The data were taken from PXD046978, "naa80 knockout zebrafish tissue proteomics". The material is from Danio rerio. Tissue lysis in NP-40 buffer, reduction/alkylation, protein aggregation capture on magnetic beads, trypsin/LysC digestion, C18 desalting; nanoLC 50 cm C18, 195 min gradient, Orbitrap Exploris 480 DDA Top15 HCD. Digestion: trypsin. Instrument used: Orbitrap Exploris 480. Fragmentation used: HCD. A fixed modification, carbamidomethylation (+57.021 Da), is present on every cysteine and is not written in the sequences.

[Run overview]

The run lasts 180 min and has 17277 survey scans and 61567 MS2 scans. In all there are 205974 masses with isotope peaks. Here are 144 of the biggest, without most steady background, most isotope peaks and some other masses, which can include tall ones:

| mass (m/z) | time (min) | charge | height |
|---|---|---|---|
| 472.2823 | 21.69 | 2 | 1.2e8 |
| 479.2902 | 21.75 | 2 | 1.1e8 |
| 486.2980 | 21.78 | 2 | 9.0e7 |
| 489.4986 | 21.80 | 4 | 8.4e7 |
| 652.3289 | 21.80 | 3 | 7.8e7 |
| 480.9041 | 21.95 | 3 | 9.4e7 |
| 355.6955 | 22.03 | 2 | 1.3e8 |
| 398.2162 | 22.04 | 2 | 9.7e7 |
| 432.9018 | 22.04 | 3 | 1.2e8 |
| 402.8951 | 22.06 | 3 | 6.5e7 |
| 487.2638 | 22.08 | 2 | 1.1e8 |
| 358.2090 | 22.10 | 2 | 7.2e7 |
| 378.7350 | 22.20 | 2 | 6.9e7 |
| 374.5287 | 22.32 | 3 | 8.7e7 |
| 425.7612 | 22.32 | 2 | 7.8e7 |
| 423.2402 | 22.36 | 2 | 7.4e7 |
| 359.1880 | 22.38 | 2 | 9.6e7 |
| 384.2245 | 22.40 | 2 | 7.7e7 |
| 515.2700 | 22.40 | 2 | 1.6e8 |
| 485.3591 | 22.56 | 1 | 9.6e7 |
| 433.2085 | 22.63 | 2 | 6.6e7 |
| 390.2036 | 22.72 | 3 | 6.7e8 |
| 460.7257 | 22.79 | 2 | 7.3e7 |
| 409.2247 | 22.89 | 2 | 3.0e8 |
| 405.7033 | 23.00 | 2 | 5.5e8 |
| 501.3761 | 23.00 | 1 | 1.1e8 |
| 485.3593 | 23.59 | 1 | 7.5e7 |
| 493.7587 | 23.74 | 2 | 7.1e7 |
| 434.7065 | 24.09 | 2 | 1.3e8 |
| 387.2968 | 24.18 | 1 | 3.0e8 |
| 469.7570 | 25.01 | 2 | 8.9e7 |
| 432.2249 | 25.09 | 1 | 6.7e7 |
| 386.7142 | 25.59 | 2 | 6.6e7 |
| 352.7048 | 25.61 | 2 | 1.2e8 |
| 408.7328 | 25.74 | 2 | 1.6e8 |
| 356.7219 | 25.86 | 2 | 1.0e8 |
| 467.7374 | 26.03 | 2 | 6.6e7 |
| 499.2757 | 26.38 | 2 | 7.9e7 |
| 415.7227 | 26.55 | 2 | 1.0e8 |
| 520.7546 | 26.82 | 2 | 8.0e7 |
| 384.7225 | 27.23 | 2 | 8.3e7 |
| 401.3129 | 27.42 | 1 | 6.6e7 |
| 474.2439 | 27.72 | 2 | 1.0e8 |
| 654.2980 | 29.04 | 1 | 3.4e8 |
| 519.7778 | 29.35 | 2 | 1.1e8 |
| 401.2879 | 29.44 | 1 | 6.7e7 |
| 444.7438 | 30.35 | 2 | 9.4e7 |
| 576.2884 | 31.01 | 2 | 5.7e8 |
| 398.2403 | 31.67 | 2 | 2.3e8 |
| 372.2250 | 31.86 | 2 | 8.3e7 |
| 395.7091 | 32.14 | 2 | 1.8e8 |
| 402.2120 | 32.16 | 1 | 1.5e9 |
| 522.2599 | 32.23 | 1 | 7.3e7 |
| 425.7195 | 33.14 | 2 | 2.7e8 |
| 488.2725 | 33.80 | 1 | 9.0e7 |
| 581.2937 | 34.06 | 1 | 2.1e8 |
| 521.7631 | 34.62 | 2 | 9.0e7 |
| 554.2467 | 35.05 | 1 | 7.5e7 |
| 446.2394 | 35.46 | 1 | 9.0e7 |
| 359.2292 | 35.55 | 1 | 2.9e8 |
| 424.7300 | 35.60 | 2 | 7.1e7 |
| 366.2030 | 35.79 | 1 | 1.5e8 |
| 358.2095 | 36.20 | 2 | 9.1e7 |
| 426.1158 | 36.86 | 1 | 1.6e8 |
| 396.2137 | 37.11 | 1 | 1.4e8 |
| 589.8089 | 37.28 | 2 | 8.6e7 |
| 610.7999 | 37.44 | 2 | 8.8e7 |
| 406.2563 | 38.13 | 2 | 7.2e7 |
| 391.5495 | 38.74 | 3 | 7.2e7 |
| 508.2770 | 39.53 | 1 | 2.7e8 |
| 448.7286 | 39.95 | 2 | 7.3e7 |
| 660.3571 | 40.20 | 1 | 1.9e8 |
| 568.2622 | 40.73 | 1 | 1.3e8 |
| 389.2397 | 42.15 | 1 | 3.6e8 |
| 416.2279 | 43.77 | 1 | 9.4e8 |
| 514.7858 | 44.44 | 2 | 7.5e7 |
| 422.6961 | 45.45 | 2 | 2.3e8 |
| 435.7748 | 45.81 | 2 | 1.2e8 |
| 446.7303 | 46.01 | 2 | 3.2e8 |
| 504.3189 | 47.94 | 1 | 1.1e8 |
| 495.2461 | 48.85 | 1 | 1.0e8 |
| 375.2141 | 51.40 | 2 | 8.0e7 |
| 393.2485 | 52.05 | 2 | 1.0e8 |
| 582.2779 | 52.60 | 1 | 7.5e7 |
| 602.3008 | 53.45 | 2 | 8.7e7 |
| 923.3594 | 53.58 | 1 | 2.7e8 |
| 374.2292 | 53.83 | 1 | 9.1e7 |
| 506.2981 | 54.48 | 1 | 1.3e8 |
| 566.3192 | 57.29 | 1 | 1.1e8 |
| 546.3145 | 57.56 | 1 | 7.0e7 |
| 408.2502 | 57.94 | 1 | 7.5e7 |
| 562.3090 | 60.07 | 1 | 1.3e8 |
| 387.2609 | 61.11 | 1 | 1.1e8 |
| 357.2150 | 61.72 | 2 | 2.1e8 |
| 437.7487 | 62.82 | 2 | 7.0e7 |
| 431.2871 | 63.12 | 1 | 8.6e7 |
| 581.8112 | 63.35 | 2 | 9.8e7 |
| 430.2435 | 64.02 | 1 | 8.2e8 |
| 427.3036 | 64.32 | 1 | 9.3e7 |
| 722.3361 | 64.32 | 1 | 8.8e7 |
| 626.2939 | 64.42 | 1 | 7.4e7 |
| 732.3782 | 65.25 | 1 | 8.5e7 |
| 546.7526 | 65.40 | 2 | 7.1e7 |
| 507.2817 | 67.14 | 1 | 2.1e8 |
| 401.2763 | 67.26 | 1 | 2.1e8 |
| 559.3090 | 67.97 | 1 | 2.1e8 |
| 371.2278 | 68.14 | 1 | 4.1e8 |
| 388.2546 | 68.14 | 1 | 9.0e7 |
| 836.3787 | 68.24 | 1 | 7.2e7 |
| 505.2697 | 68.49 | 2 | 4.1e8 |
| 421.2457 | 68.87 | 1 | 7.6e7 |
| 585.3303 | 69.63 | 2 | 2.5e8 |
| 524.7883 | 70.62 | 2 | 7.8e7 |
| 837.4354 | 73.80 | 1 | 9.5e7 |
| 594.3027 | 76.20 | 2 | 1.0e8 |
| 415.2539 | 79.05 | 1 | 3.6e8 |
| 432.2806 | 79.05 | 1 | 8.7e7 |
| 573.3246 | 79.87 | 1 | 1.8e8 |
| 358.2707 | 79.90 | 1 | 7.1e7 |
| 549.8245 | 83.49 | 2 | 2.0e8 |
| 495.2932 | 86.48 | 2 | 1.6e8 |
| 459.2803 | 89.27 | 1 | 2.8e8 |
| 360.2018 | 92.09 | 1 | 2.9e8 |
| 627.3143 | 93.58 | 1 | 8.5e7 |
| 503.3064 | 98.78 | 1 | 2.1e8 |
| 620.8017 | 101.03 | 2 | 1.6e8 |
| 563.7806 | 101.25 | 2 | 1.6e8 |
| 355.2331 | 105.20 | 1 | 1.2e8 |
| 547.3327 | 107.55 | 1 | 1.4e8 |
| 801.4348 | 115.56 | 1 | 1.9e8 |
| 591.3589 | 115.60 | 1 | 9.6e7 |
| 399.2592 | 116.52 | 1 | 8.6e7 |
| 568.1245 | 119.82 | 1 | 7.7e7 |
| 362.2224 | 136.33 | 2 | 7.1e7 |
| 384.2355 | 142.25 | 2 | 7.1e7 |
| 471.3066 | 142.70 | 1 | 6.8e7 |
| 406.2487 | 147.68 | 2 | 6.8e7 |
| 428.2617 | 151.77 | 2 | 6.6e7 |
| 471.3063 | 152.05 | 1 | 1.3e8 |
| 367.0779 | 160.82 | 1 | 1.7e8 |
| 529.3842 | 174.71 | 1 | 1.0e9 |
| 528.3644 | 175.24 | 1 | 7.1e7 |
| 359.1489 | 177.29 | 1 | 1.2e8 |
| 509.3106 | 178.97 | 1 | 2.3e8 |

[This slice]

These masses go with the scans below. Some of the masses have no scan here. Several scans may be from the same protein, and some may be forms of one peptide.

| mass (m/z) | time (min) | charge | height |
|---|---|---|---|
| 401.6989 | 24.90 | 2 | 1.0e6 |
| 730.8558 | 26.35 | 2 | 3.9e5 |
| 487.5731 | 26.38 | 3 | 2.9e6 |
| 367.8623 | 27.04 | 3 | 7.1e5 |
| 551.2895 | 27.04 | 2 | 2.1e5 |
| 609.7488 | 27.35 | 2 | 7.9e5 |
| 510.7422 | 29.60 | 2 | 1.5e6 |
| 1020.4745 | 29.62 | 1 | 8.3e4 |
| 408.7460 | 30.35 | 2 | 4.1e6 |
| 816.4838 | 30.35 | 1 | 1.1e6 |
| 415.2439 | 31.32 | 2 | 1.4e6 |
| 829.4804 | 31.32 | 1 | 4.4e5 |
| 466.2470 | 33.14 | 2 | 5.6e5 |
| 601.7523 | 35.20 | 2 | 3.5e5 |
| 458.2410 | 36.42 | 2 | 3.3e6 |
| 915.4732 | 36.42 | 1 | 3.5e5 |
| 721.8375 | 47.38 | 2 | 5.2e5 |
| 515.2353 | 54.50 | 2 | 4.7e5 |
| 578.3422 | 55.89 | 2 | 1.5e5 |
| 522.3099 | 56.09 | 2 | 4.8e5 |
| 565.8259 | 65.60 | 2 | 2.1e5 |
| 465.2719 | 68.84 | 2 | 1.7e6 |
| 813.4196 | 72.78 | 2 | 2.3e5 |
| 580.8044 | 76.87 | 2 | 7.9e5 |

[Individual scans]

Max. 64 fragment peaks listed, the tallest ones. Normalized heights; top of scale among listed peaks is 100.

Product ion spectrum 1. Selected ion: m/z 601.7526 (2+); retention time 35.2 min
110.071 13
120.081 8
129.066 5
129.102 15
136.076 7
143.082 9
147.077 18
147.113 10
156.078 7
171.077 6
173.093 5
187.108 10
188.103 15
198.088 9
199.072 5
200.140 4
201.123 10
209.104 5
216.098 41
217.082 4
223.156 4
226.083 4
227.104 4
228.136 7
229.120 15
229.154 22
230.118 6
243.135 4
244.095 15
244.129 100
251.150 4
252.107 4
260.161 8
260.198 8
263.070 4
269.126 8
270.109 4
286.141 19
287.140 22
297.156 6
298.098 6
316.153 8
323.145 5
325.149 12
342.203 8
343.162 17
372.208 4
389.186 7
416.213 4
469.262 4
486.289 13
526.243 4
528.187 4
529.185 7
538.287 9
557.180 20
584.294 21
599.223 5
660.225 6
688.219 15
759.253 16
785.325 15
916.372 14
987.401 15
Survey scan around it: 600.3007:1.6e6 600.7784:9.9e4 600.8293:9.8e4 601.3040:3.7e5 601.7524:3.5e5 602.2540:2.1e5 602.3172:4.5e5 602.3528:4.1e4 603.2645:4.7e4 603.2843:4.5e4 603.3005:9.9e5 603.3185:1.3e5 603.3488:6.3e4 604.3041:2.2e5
Call: NTAMGSDHCPI [secure]
Matched peaks: 110.071 (immonium H), 188.103 (a2), 198.088 (b2-H2O), 199.072 (b2-NH3), 216.098 (b2), 229.154 (y2), 269.126 (b3-H2O), 270.109 (b3-NH3), 287.140 (b3), 389.186 (y3), 526.243 (y4), 660.225 (b7-NH3), 785.325 (y7), 916.372 (y8), 987.401 (y9)

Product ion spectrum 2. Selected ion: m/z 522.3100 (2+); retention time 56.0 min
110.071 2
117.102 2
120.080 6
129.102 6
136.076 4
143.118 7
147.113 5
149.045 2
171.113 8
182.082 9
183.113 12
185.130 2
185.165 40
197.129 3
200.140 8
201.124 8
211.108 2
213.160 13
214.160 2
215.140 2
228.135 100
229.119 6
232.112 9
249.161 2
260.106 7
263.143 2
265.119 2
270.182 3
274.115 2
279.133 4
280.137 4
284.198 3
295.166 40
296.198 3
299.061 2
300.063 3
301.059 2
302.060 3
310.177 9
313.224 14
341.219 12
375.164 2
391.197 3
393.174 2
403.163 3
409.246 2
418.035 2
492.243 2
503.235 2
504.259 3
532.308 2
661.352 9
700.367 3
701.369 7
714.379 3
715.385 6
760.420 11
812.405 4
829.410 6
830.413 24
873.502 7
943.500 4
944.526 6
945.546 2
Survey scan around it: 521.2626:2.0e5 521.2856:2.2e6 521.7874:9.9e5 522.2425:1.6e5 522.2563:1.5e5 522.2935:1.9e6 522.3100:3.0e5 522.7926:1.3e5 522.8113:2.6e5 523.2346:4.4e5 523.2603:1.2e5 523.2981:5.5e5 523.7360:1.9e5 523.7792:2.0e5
Call: VALVENALSK [probable]
Matched peaks: 129.102 (y1-H2O), 143.118 (a2), 147.113 (y1), 171.113 (b2), 284.198 (b3), 532.308 (y5), 661.352 (y6), 760.420 (y7), 873.502 (y8)

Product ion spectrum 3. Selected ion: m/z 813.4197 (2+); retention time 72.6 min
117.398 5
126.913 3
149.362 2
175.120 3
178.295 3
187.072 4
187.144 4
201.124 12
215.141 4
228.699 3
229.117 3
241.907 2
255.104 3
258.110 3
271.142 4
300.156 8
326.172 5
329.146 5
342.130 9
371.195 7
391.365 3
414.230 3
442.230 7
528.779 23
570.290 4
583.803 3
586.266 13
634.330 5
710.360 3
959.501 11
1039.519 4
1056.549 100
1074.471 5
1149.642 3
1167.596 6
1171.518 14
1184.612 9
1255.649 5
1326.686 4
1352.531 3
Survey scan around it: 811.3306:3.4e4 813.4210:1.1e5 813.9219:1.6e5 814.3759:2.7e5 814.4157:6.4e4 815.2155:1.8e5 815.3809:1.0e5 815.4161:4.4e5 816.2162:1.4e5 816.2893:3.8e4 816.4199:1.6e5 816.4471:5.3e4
Call: GEIAAQPPVEGSFAPR [secure]
Matched peaks: 175.120 (y1), 187.072 (b2), 201.124 (VE-CO internal), 229.117 (VE internal), 271.142 (AAQ internal), 300.156 (b3), 326.172 (PVE internal), 371.195 (b4), 442.230 (b5), 528.779 (y10++), 570.290 (b6), 583.803 (y11-H2O++), 634.330 (y6), 959.501 (y9), 1039.519 (y10-NH3), 1056.549 (y10), 1167.596 (y11-NH3), 1184.612 (y11), 1255.649 (y12), 1326.686 (y13)

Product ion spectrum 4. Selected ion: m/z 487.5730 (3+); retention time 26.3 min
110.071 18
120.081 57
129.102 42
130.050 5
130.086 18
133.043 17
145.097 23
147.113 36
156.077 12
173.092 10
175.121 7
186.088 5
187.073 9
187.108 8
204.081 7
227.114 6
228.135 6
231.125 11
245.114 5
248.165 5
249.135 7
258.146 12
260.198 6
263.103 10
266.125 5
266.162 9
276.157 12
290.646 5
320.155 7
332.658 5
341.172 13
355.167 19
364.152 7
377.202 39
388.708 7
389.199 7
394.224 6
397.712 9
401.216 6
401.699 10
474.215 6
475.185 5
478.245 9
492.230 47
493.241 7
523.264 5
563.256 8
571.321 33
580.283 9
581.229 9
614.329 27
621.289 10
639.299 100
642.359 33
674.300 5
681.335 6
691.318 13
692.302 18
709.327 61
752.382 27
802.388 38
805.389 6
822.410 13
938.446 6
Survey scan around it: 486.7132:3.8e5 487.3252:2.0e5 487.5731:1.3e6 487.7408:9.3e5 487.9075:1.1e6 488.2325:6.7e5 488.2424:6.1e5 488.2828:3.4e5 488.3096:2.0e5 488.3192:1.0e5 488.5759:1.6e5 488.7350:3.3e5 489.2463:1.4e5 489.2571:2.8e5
Call: KHQEGEIFDTEK [secure]
Matched peaks: 110.071 (immonium H), 120.081 (immonium F), 129.102 (y1-H2O), 130.086 (y1-NH3), 147.113 (y1), 187.073 (EG internal), 249.135 (b2-NH3), 258.146 (y2-H2O), 263.103 (FD internal), 266.125 (HQ internal), 266.162 (b2), 276.157 (y2), 290.646 (b5++), 320.155 (y5++), 355.167 (b6++), 364.152 (FDT internal), 377.202 (y3), 394.224 (b3), 474.215 (y4-H2O), 492.230 (y4), 523.264 (b4), 563.256 (b5-NH3), 580.283 (b5), 621.289 (y5-H2O), 639.299 (y5), 681.335 (a6), 691.318 (b6-H2O), 692.302 (b6-NH3), 709.327 (b6), 752.382 (y6), 805.389 (b7-NH3), 822.410 (b7), 938.446 (y8)

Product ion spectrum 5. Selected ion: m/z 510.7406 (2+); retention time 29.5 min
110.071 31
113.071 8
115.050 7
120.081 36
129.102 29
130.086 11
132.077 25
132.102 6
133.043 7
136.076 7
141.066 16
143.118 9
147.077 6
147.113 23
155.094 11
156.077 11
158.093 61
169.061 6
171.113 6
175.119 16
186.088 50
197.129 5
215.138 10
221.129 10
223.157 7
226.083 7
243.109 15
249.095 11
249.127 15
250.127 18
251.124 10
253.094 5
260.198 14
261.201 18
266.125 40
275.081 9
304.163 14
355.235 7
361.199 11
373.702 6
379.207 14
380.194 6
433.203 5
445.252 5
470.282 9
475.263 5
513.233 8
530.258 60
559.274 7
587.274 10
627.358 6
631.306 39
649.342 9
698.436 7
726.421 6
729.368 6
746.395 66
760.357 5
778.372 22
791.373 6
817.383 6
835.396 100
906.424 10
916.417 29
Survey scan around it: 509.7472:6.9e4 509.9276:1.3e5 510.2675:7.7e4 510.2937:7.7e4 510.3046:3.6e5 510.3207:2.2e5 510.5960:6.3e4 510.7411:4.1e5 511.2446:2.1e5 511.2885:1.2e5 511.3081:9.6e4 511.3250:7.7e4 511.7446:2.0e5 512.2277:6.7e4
Call: NAGFTPEER [secure]
Matched peaks: 120.081 (immonium F), 158.093 (a2), 169.061 (b2-NH3), 175.119 (y1), 186.088 (b2), 226.083 (b3-NH3), 243.109 (b3), 304.163 (y2), 433.203 (y3), 513.233 (y4-NH3), 530.258 (y4), 631.306 (y5), 760.357 (y6-H2O), 778.372 (y6), 817.383 (y7-H2O), 835.396 (y7), 906.424 (y8)

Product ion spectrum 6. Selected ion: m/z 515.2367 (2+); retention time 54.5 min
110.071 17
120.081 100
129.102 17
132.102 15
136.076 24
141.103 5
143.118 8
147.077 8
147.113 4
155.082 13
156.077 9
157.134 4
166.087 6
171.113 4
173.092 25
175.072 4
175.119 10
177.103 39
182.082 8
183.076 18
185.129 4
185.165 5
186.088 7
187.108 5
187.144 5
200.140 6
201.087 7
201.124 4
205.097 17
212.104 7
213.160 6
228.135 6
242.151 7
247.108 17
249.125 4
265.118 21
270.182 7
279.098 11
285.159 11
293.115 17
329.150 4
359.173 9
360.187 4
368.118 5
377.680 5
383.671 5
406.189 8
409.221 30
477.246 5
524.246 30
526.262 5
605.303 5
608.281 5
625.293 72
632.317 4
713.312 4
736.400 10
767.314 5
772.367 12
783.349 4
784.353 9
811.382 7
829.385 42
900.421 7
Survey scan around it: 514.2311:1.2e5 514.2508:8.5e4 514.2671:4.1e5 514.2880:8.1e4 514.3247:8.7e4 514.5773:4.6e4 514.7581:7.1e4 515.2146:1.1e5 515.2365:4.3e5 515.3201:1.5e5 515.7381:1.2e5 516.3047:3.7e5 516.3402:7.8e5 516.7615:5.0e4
Call: EAGFTDSFR [secure]
Matched peaks: 120.081 (immonium F), 173.092 (a2), 175.119 (y1), 177.103 (GF-CO internal), 183.076 (b2-H2O), 201.087 (b2), 205.097 (GF internal), 249.125 (FT internal), 377.680 (y6-H2O++), 406.189 (y7-H2O++), 409.221 (y3), 524.246 (y4), 625.293 (y5), 772.367 (y6), 811.382 (y7-H2O), 829.385 (y7), 900.421 (y8)

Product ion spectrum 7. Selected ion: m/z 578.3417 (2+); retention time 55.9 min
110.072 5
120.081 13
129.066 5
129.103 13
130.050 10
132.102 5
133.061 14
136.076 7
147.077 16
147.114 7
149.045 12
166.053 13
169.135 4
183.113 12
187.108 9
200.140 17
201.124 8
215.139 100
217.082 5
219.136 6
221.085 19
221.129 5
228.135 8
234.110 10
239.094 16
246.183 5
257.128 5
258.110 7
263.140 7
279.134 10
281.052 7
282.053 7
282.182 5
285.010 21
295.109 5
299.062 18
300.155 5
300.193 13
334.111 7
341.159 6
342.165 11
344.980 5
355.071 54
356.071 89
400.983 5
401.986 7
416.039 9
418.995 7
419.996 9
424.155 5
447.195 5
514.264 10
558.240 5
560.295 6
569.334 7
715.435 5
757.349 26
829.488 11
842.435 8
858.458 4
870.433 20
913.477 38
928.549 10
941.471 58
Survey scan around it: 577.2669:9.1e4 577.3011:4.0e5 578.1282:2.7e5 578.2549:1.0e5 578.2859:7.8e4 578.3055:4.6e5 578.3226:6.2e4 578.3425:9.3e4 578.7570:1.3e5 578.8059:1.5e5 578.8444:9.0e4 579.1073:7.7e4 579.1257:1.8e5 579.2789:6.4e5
Call: QVVNADAIVVK [favoured]
Matched peaks: 129.103 (y1-H2O), 147.114 (y1), 200.140 (a2), 228.135 (b2), 246.183 (y2), 569.334 (precursor-H2O++), 715.435 (y7), 829.488 (y8), 928.549 (y9)

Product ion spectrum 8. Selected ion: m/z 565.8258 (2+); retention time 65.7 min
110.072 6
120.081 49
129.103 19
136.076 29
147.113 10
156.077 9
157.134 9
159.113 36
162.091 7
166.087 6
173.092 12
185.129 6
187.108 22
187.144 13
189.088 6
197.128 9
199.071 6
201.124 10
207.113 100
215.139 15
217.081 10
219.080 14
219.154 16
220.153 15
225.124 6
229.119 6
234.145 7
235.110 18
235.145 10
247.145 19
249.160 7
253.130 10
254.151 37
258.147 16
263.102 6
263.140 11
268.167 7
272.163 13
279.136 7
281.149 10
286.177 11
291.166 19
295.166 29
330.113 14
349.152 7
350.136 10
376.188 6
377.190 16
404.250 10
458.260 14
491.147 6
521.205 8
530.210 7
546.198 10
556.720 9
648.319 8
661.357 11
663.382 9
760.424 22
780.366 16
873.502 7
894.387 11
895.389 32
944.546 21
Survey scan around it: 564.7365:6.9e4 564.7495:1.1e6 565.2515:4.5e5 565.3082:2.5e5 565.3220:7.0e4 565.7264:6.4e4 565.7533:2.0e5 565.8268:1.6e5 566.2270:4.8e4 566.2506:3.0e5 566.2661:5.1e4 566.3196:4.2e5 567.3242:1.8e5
Relative to scan 2, the neutral mass is about 87.03 Da heavier. Recurring here: that scan's y1, y6, y7 and y8. Moved by the same mass: that scan's b2 to 258.147 (b3 here).
Call: SVALVENALSK [secure]
Matched peaks: 129.103 (y1-H2O), 147.113 (y1), 159.113 (a2), 187.108 (b2), 234.145 (y2), 258.147 (b3), 661.357 (y6), 760.424 (y7), 873.502 (y8), 944.546 (y9)

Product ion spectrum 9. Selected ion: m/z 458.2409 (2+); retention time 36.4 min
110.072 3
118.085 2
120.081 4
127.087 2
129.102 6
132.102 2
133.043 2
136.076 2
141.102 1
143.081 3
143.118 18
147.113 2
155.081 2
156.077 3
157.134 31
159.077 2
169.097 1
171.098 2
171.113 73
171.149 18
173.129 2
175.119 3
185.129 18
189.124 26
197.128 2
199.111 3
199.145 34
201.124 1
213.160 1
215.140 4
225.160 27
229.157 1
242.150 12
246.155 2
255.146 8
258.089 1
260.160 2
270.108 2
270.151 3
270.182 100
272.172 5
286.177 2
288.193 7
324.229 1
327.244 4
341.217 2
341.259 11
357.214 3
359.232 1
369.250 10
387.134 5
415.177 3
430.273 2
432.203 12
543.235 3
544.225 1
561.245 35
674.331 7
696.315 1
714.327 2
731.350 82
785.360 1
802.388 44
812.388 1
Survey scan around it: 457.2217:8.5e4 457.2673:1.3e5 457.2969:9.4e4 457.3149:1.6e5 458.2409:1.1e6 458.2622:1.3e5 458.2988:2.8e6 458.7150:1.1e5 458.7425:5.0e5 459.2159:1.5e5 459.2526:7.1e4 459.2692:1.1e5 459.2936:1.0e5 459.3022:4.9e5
Call: LAGIECPR [secure]
Matched peaks: 133.043 (immonium C(cam)), 157.134 (a2), 175.119 (y1), 185.129 (b2), 242.150 (b3), 255.146 (y2-NH3), 272.172 (y2), 387.134 (ECP internal), 415.177 (y3-NH3), 432.203 (y3), 543.235 (y4-H2O), 561.245 (y4), 674.331 (y5), 714.327 (y6-NH3), 731.350 (y6), 785.360 (y7-NH3), 802.388 (y7)

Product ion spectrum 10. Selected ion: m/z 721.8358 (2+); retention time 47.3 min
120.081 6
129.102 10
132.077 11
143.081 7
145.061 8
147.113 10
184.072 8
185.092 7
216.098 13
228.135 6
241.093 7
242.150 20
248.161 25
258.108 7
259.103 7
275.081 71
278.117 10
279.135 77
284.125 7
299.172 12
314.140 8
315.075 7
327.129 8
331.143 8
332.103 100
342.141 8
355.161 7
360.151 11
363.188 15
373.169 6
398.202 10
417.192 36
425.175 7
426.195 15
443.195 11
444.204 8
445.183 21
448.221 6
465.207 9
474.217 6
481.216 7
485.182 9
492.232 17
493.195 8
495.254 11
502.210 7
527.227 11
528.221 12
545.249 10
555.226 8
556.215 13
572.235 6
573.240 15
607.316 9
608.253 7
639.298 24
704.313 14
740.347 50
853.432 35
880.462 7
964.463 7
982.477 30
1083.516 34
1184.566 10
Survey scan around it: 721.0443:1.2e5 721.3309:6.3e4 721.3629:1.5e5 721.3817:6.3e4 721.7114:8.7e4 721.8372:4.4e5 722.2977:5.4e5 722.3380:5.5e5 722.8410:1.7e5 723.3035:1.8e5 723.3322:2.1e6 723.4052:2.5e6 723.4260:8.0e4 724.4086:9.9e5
Call: GSNTTEITFEDTK [secure]
Matched peaks: 120.081 (immonium F), 129.102 (y1-H2O), 145.061 (b2), 147.113 (y1), 241.093 (b3-H2O), 248.161 (y2), 259.103 (b3), 342.141 (b4-H2O), 360.151 (b4), 363.188 (y3), 443.195 (b5-H2O), 474.217 (y4-H2O), 492.232 (y4), 493.195 (TFED internal), 572.235 (b6-H2O), 639.298 (y5), 740.347 (y6), 853.432 (y7), 964.463 (y8-H2O), 982.477 (y8), 1083.516 (y9), 1184.566 (y10)

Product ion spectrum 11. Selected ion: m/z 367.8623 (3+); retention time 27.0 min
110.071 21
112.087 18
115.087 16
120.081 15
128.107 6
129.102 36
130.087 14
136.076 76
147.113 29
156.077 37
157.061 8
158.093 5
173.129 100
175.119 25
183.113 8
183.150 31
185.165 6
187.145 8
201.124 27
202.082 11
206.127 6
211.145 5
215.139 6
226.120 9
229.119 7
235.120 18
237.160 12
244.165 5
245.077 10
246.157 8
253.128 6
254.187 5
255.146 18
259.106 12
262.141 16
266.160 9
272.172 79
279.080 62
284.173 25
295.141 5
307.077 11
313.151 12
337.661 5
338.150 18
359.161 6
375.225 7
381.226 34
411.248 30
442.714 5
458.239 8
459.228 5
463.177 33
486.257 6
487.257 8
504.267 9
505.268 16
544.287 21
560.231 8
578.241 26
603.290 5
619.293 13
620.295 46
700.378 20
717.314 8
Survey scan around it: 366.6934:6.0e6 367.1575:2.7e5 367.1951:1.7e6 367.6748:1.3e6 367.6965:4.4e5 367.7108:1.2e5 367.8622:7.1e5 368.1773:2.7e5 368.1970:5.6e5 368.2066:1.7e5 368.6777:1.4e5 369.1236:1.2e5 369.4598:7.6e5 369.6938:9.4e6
Call: SLSNGVYPHK [secure]
Matched peaks: 110.071 (immonium H), 129.102 (y1-H2O), 130.087 (y1-NH3), 136.076 (immonium Y), 147.113 (y1), 173.129 (a2), 183.113 (b2-H2O), 201.124 (b2), 259.106 (SNG internal), 266.160 (y2-H2O), 284.173 (y2), 381.226 (y3), 442.714 (y8-NH3++), 544.287 (y4), 700.378 (y6)

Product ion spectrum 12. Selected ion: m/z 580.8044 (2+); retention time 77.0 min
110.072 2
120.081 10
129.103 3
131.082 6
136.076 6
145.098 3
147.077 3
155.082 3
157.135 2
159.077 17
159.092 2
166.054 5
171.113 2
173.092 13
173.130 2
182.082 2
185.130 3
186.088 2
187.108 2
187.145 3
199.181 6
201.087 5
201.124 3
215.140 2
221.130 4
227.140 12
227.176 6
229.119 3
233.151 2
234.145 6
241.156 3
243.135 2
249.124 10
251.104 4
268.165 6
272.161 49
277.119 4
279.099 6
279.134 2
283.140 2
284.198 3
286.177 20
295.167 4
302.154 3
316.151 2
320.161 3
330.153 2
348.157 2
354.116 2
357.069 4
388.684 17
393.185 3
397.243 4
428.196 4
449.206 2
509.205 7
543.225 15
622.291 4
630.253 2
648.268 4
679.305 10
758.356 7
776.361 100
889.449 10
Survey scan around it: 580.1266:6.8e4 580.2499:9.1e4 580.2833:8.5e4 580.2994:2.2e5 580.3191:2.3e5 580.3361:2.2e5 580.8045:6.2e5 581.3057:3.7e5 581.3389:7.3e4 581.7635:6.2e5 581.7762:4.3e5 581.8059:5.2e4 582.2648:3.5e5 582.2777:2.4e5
Call: SALLPGLCDSK [secure]
Matched peaks: 129.103 (y1-H2O), 131.082 (a2), 155.082 (PG internal), 157.135 (AL-CO internal), 159.077 (b2), 171.113 (GL internal), 185.130 (AL internal), 199.181 (LL-CO internal), 227.176 (LL internal), 234.145 (y2), 268.165 (LPG internal), 272.161 (b3), 388.684 (y7++), 428.196 (PGLC internal), 509.205 (y4), 543.225 (PGLCD internal), 622.291 (y5), 630.253 (PGLCDS internal), 679.305 (y6), 758.356 (y7-H2O), 776.361 (y7), 889.449 (y8)

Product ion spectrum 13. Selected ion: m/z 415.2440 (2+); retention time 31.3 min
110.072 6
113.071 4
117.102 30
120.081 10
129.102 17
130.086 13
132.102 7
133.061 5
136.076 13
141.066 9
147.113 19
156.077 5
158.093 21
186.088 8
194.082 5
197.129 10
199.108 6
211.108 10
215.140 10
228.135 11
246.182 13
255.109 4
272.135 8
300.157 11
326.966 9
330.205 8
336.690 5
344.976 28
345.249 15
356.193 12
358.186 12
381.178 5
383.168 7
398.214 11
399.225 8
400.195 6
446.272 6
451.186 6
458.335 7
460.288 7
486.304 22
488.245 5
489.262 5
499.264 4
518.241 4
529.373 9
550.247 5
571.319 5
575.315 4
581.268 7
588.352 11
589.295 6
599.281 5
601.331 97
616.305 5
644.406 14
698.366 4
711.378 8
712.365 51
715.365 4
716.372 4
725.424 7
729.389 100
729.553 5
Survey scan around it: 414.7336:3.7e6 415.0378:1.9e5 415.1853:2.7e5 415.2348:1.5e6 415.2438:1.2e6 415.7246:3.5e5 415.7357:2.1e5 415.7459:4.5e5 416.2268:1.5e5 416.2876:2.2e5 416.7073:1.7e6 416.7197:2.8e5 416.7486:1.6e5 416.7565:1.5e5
Call: NADAIVVK [probable]
Matched peaks: 129.102 (y1-H2O), 130.086 (y1-NH3), 147.113 (y1), 158.093 (a2), 186.088 (b2), 246.182 (y2), 345.249 (y3), 458.335 (y4), 529.373 (y5)

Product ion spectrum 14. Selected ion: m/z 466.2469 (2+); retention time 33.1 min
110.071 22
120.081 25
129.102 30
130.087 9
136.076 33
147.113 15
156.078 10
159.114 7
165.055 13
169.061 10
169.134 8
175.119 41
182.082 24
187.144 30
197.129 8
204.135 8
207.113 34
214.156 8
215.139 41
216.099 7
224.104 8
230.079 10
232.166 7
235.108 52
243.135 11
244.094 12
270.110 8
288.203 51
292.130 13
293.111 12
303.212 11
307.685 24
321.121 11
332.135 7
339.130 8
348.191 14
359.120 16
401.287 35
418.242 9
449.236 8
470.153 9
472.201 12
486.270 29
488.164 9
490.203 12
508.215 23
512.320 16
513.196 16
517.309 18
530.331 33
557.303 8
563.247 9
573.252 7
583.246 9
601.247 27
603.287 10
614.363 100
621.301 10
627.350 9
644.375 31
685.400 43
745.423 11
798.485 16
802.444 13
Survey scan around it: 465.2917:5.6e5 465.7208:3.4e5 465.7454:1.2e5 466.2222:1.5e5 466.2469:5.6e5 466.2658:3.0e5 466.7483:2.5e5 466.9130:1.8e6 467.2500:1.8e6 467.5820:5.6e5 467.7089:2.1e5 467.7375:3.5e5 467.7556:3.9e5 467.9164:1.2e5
Call: EGTNEILR [secure]
Matched peaks: 169.061 (b2-H2O), 175.119 (y1), 270.110 (b3-H2O), 288.203 (y2), 401.287 (y3), 512.320 (y4-H2O), 513.196 (b5-H2O), 530.331 (y4), 627.350 (y5-NH3), 644.375 (y5), 745.423 (y6), 802.444 (y7)

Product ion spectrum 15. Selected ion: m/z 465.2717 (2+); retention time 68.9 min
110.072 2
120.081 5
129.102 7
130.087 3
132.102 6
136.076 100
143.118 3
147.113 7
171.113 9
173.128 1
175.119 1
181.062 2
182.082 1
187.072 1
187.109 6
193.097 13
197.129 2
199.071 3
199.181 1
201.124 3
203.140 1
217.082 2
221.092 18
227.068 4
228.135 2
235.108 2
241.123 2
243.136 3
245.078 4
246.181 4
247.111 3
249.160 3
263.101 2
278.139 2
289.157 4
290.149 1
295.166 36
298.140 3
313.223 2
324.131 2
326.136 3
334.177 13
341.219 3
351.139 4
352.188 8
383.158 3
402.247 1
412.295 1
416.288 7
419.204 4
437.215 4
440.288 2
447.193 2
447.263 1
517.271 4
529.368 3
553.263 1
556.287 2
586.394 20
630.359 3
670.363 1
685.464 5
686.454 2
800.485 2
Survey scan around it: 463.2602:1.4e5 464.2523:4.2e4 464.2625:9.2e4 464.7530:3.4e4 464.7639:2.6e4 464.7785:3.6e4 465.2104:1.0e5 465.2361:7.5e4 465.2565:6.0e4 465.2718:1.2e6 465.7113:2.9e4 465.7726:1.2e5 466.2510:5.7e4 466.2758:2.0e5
Call: EDVGLGLVK [secure]
Matched peaks: 129.102 (y1-H2O), 130.087 (y1-NH3), 147.113 (y1), 217.082 (a2), 227.068 (b2-H2O), 245.078 (b2), 246.181 (y2), 326.136 (b3-H2O), 383.158 (b4-H2O), 416.288 (y4), 529.368 (y5), 553.263 (b6-H2O), 586.394 (y6), 685.464 (y7), 800.485 (y8)

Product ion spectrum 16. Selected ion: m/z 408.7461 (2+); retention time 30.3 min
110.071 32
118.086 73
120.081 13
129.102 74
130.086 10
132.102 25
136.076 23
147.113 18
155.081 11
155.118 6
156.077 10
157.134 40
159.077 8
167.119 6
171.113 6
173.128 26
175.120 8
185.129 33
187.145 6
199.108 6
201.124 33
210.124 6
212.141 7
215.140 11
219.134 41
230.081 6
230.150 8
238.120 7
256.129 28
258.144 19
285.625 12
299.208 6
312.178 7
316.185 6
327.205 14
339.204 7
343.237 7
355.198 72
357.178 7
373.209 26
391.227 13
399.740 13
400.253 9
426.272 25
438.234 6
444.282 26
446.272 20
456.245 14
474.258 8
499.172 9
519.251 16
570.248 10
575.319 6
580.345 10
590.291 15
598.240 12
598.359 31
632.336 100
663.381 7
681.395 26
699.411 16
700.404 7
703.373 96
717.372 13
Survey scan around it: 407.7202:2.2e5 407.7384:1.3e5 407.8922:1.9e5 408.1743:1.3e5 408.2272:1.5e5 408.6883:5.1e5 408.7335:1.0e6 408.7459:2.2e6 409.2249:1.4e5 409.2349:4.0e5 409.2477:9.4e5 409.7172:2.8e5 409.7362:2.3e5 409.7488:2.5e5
Call: KTITPGTV [probable]
Matched peaks: 118.086 (y1), 201.124 (y2-H2O), 212.141 (b2-H2O), 219.134 (y2), 230.150 (b2), 238.120 (TPG-H2O internal), 256.129 (TPG internal), 258.144 (y3-H2O), 316.185 (TIT internal), 343.237 (b3), 355.198 (y4-H2O), 357.178 (TPGT internal), 373.209 (y4), 399.740 (precursor-H2O++), 426.272 (b4-H2O), 444.282 (b4), 456.245 (y5-H2O), 474.258 (y5), 580.345 (b6-H2O), 598.359 (b6), 681.395 (b7-H2O), 699.411 (b7)

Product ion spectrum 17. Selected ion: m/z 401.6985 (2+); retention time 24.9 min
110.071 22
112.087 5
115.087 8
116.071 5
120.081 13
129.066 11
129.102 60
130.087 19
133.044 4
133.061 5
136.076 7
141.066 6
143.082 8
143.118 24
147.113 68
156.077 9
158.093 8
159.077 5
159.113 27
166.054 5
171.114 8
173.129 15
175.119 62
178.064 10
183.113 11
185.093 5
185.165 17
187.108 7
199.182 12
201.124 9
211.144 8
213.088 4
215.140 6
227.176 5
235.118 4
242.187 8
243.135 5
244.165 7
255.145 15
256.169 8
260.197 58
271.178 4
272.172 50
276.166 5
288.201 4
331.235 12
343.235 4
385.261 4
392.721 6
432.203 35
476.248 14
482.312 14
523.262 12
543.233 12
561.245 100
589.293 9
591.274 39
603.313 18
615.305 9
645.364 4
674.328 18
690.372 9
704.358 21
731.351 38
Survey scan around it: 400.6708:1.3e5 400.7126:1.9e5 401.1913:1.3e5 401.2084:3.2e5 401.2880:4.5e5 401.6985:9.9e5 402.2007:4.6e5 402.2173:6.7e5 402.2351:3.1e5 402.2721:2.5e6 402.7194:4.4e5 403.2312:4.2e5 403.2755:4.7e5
Relative to scan 9, the neutral mass is about 113.08 Da lighter. Recurring here: that scan's y1, y2, y3, y4, y5 and y6. Moved by the same mass: that scan's b3 to 129.066 (b2 here).
Call: AGIECPR [secure]
Matched peaks: 112.087 (immonium R-NH3), 129.066 (b2), 133.044 (immonium C(cam)), 158.093 (y1-NH3), 175.119 (y1), 255.145 (y2-NH3), 272.172 (y2), 432.203 (y3), 543.233 (y4-H2O), 561.245 (y4), 674.328 (y5), 731.351 (y6)

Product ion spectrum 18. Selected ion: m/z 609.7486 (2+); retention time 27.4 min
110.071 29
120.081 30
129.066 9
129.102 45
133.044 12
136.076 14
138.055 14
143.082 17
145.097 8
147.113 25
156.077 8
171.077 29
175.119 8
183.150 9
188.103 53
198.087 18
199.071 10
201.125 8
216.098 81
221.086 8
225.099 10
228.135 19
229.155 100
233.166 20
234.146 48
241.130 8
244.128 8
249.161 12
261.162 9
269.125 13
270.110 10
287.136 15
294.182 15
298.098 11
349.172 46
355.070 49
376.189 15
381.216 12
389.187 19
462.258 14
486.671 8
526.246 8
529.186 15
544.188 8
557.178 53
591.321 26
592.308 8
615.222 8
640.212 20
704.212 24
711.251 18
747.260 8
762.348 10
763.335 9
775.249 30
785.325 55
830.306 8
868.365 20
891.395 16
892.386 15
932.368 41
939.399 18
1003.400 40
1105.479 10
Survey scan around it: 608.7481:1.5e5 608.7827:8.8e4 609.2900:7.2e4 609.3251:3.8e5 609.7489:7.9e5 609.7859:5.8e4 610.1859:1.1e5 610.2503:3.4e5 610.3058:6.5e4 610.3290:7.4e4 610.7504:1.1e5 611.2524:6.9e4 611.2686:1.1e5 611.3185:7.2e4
Against scan 1, the neutral mass is about 15.99 Da heavier. Recurring here: scan 1's b2, b3, y2, y3, y4 and y7. Shifted by that mass: scan 1's y8 to 932.368, y9 to 1003.400.
Call: NTAM[Oxidation]GSDHCPI [secure]
Matched peaks: 110.071 (immonium H), 133.044 (immonium C(cam)), 188.103 (a2), 198.087 (b2-H2O), 199.071 (b2-NH3), 216.098 (b2), 229.155 (y2), 269.125 (b3-H2O), 270.110 (b3-NH3), 287.136 (b3), 389.187 (y3), 486.671 (b9-H2O++), 526.246 (y4), 785.325 (y7), 830.306 (b8), 868.365 (y8-CH4SO), 932.368 (y8), 939.399 (y9-CH4SO), 1003.400 (y9)

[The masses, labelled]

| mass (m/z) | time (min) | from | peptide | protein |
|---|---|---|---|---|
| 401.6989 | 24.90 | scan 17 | AGIECPR | snd1 |
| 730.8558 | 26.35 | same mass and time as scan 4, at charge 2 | KHQEGEIFDTEK | rpl6 |
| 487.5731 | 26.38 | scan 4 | KHQEGEIFDTEK | rpl6 |
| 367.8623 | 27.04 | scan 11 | SLSNGVYPHK | rpl6 |
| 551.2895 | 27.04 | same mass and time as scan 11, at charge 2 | SLSNGVYPHK | rpl6 |
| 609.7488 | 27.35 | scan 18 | NTAM[Oxidation]GSDHCPI | apex1 |
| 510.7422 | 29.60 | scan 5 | NAGFTPEER | apex1 |
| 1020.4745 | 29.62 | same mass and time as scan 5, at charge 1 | NAGFTPEER | apex1 |
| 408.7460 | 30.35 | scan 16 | KTITPGTV | rpl6 |
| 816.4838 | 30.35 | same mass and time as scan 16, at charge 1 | KTITPGTV | rpl6 |
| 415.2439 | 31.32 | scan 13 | NADAIVVK | snd1 |
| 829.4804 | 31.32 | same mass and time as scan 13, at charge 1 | NADAIVVK | snd1 |
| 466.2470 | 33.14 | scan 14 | EGTNEILR | acad9 |
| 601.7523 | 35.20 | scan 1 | NTAMGSDHCPI | apex1 |
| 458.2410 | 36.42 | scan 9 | LAGIECPR | snd1 |
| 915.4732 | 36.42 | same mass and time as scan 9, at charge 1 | LAGIECPR | snd1 |
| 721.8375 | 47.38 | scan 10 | GSNTTEITFEDTK | acad9 |
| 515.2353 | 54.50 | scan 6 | EAGFTDSFR | apex1 |
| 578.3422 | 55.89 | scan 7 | QVVNADAIVVK (uncertain) | snd1, if the peptide is right |
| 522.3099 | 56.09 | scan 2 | VALVENALSK | snd1 |
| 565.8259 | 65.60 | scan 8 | SVALVENALSK | snd1 |
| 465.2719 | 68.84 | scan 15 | EDVGLGLVK | snd1 |
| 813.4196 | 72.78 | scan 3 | GEIAAQPPVEGSFAPR | snd1 |
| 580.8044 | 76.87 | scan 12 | SALLPGLCDSK | apex1 |

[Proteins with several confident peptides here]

- Scans 1, 5, 6, 12 and 18: 4 peptides of DNA repair nuclease APEX1 (apex1, A0MTA1). These scans cover residues 222-230, 238-246, 281-291 and 294-304 of its 310 residues.
- Scans 2, 3, 8, 9, 13, 15 and 17: 7 peptides of Staphylococcal nuclease domain-containing protein 1 (snd1, Q7ZT42). These scans cover residues 353-360, 558-565, 622-632, 719-734 and 852-860 of its 897 residues. Scan 7 may belong here too.
- Scans 4, 11 and 16: 3 peptides of Large ribosomal subunit protein eL6 (rpl6, Q567N5). These scans cover residues 119-126, 203-214 and 253-262 of its 265 residues.
- Scans 10 and 14: 2 peptides of Complex I assembly factor ACAD9, mitochondrial (acad9, Q1ED16). These scans cover residues 277-289 and 436-443 of its 630 residues.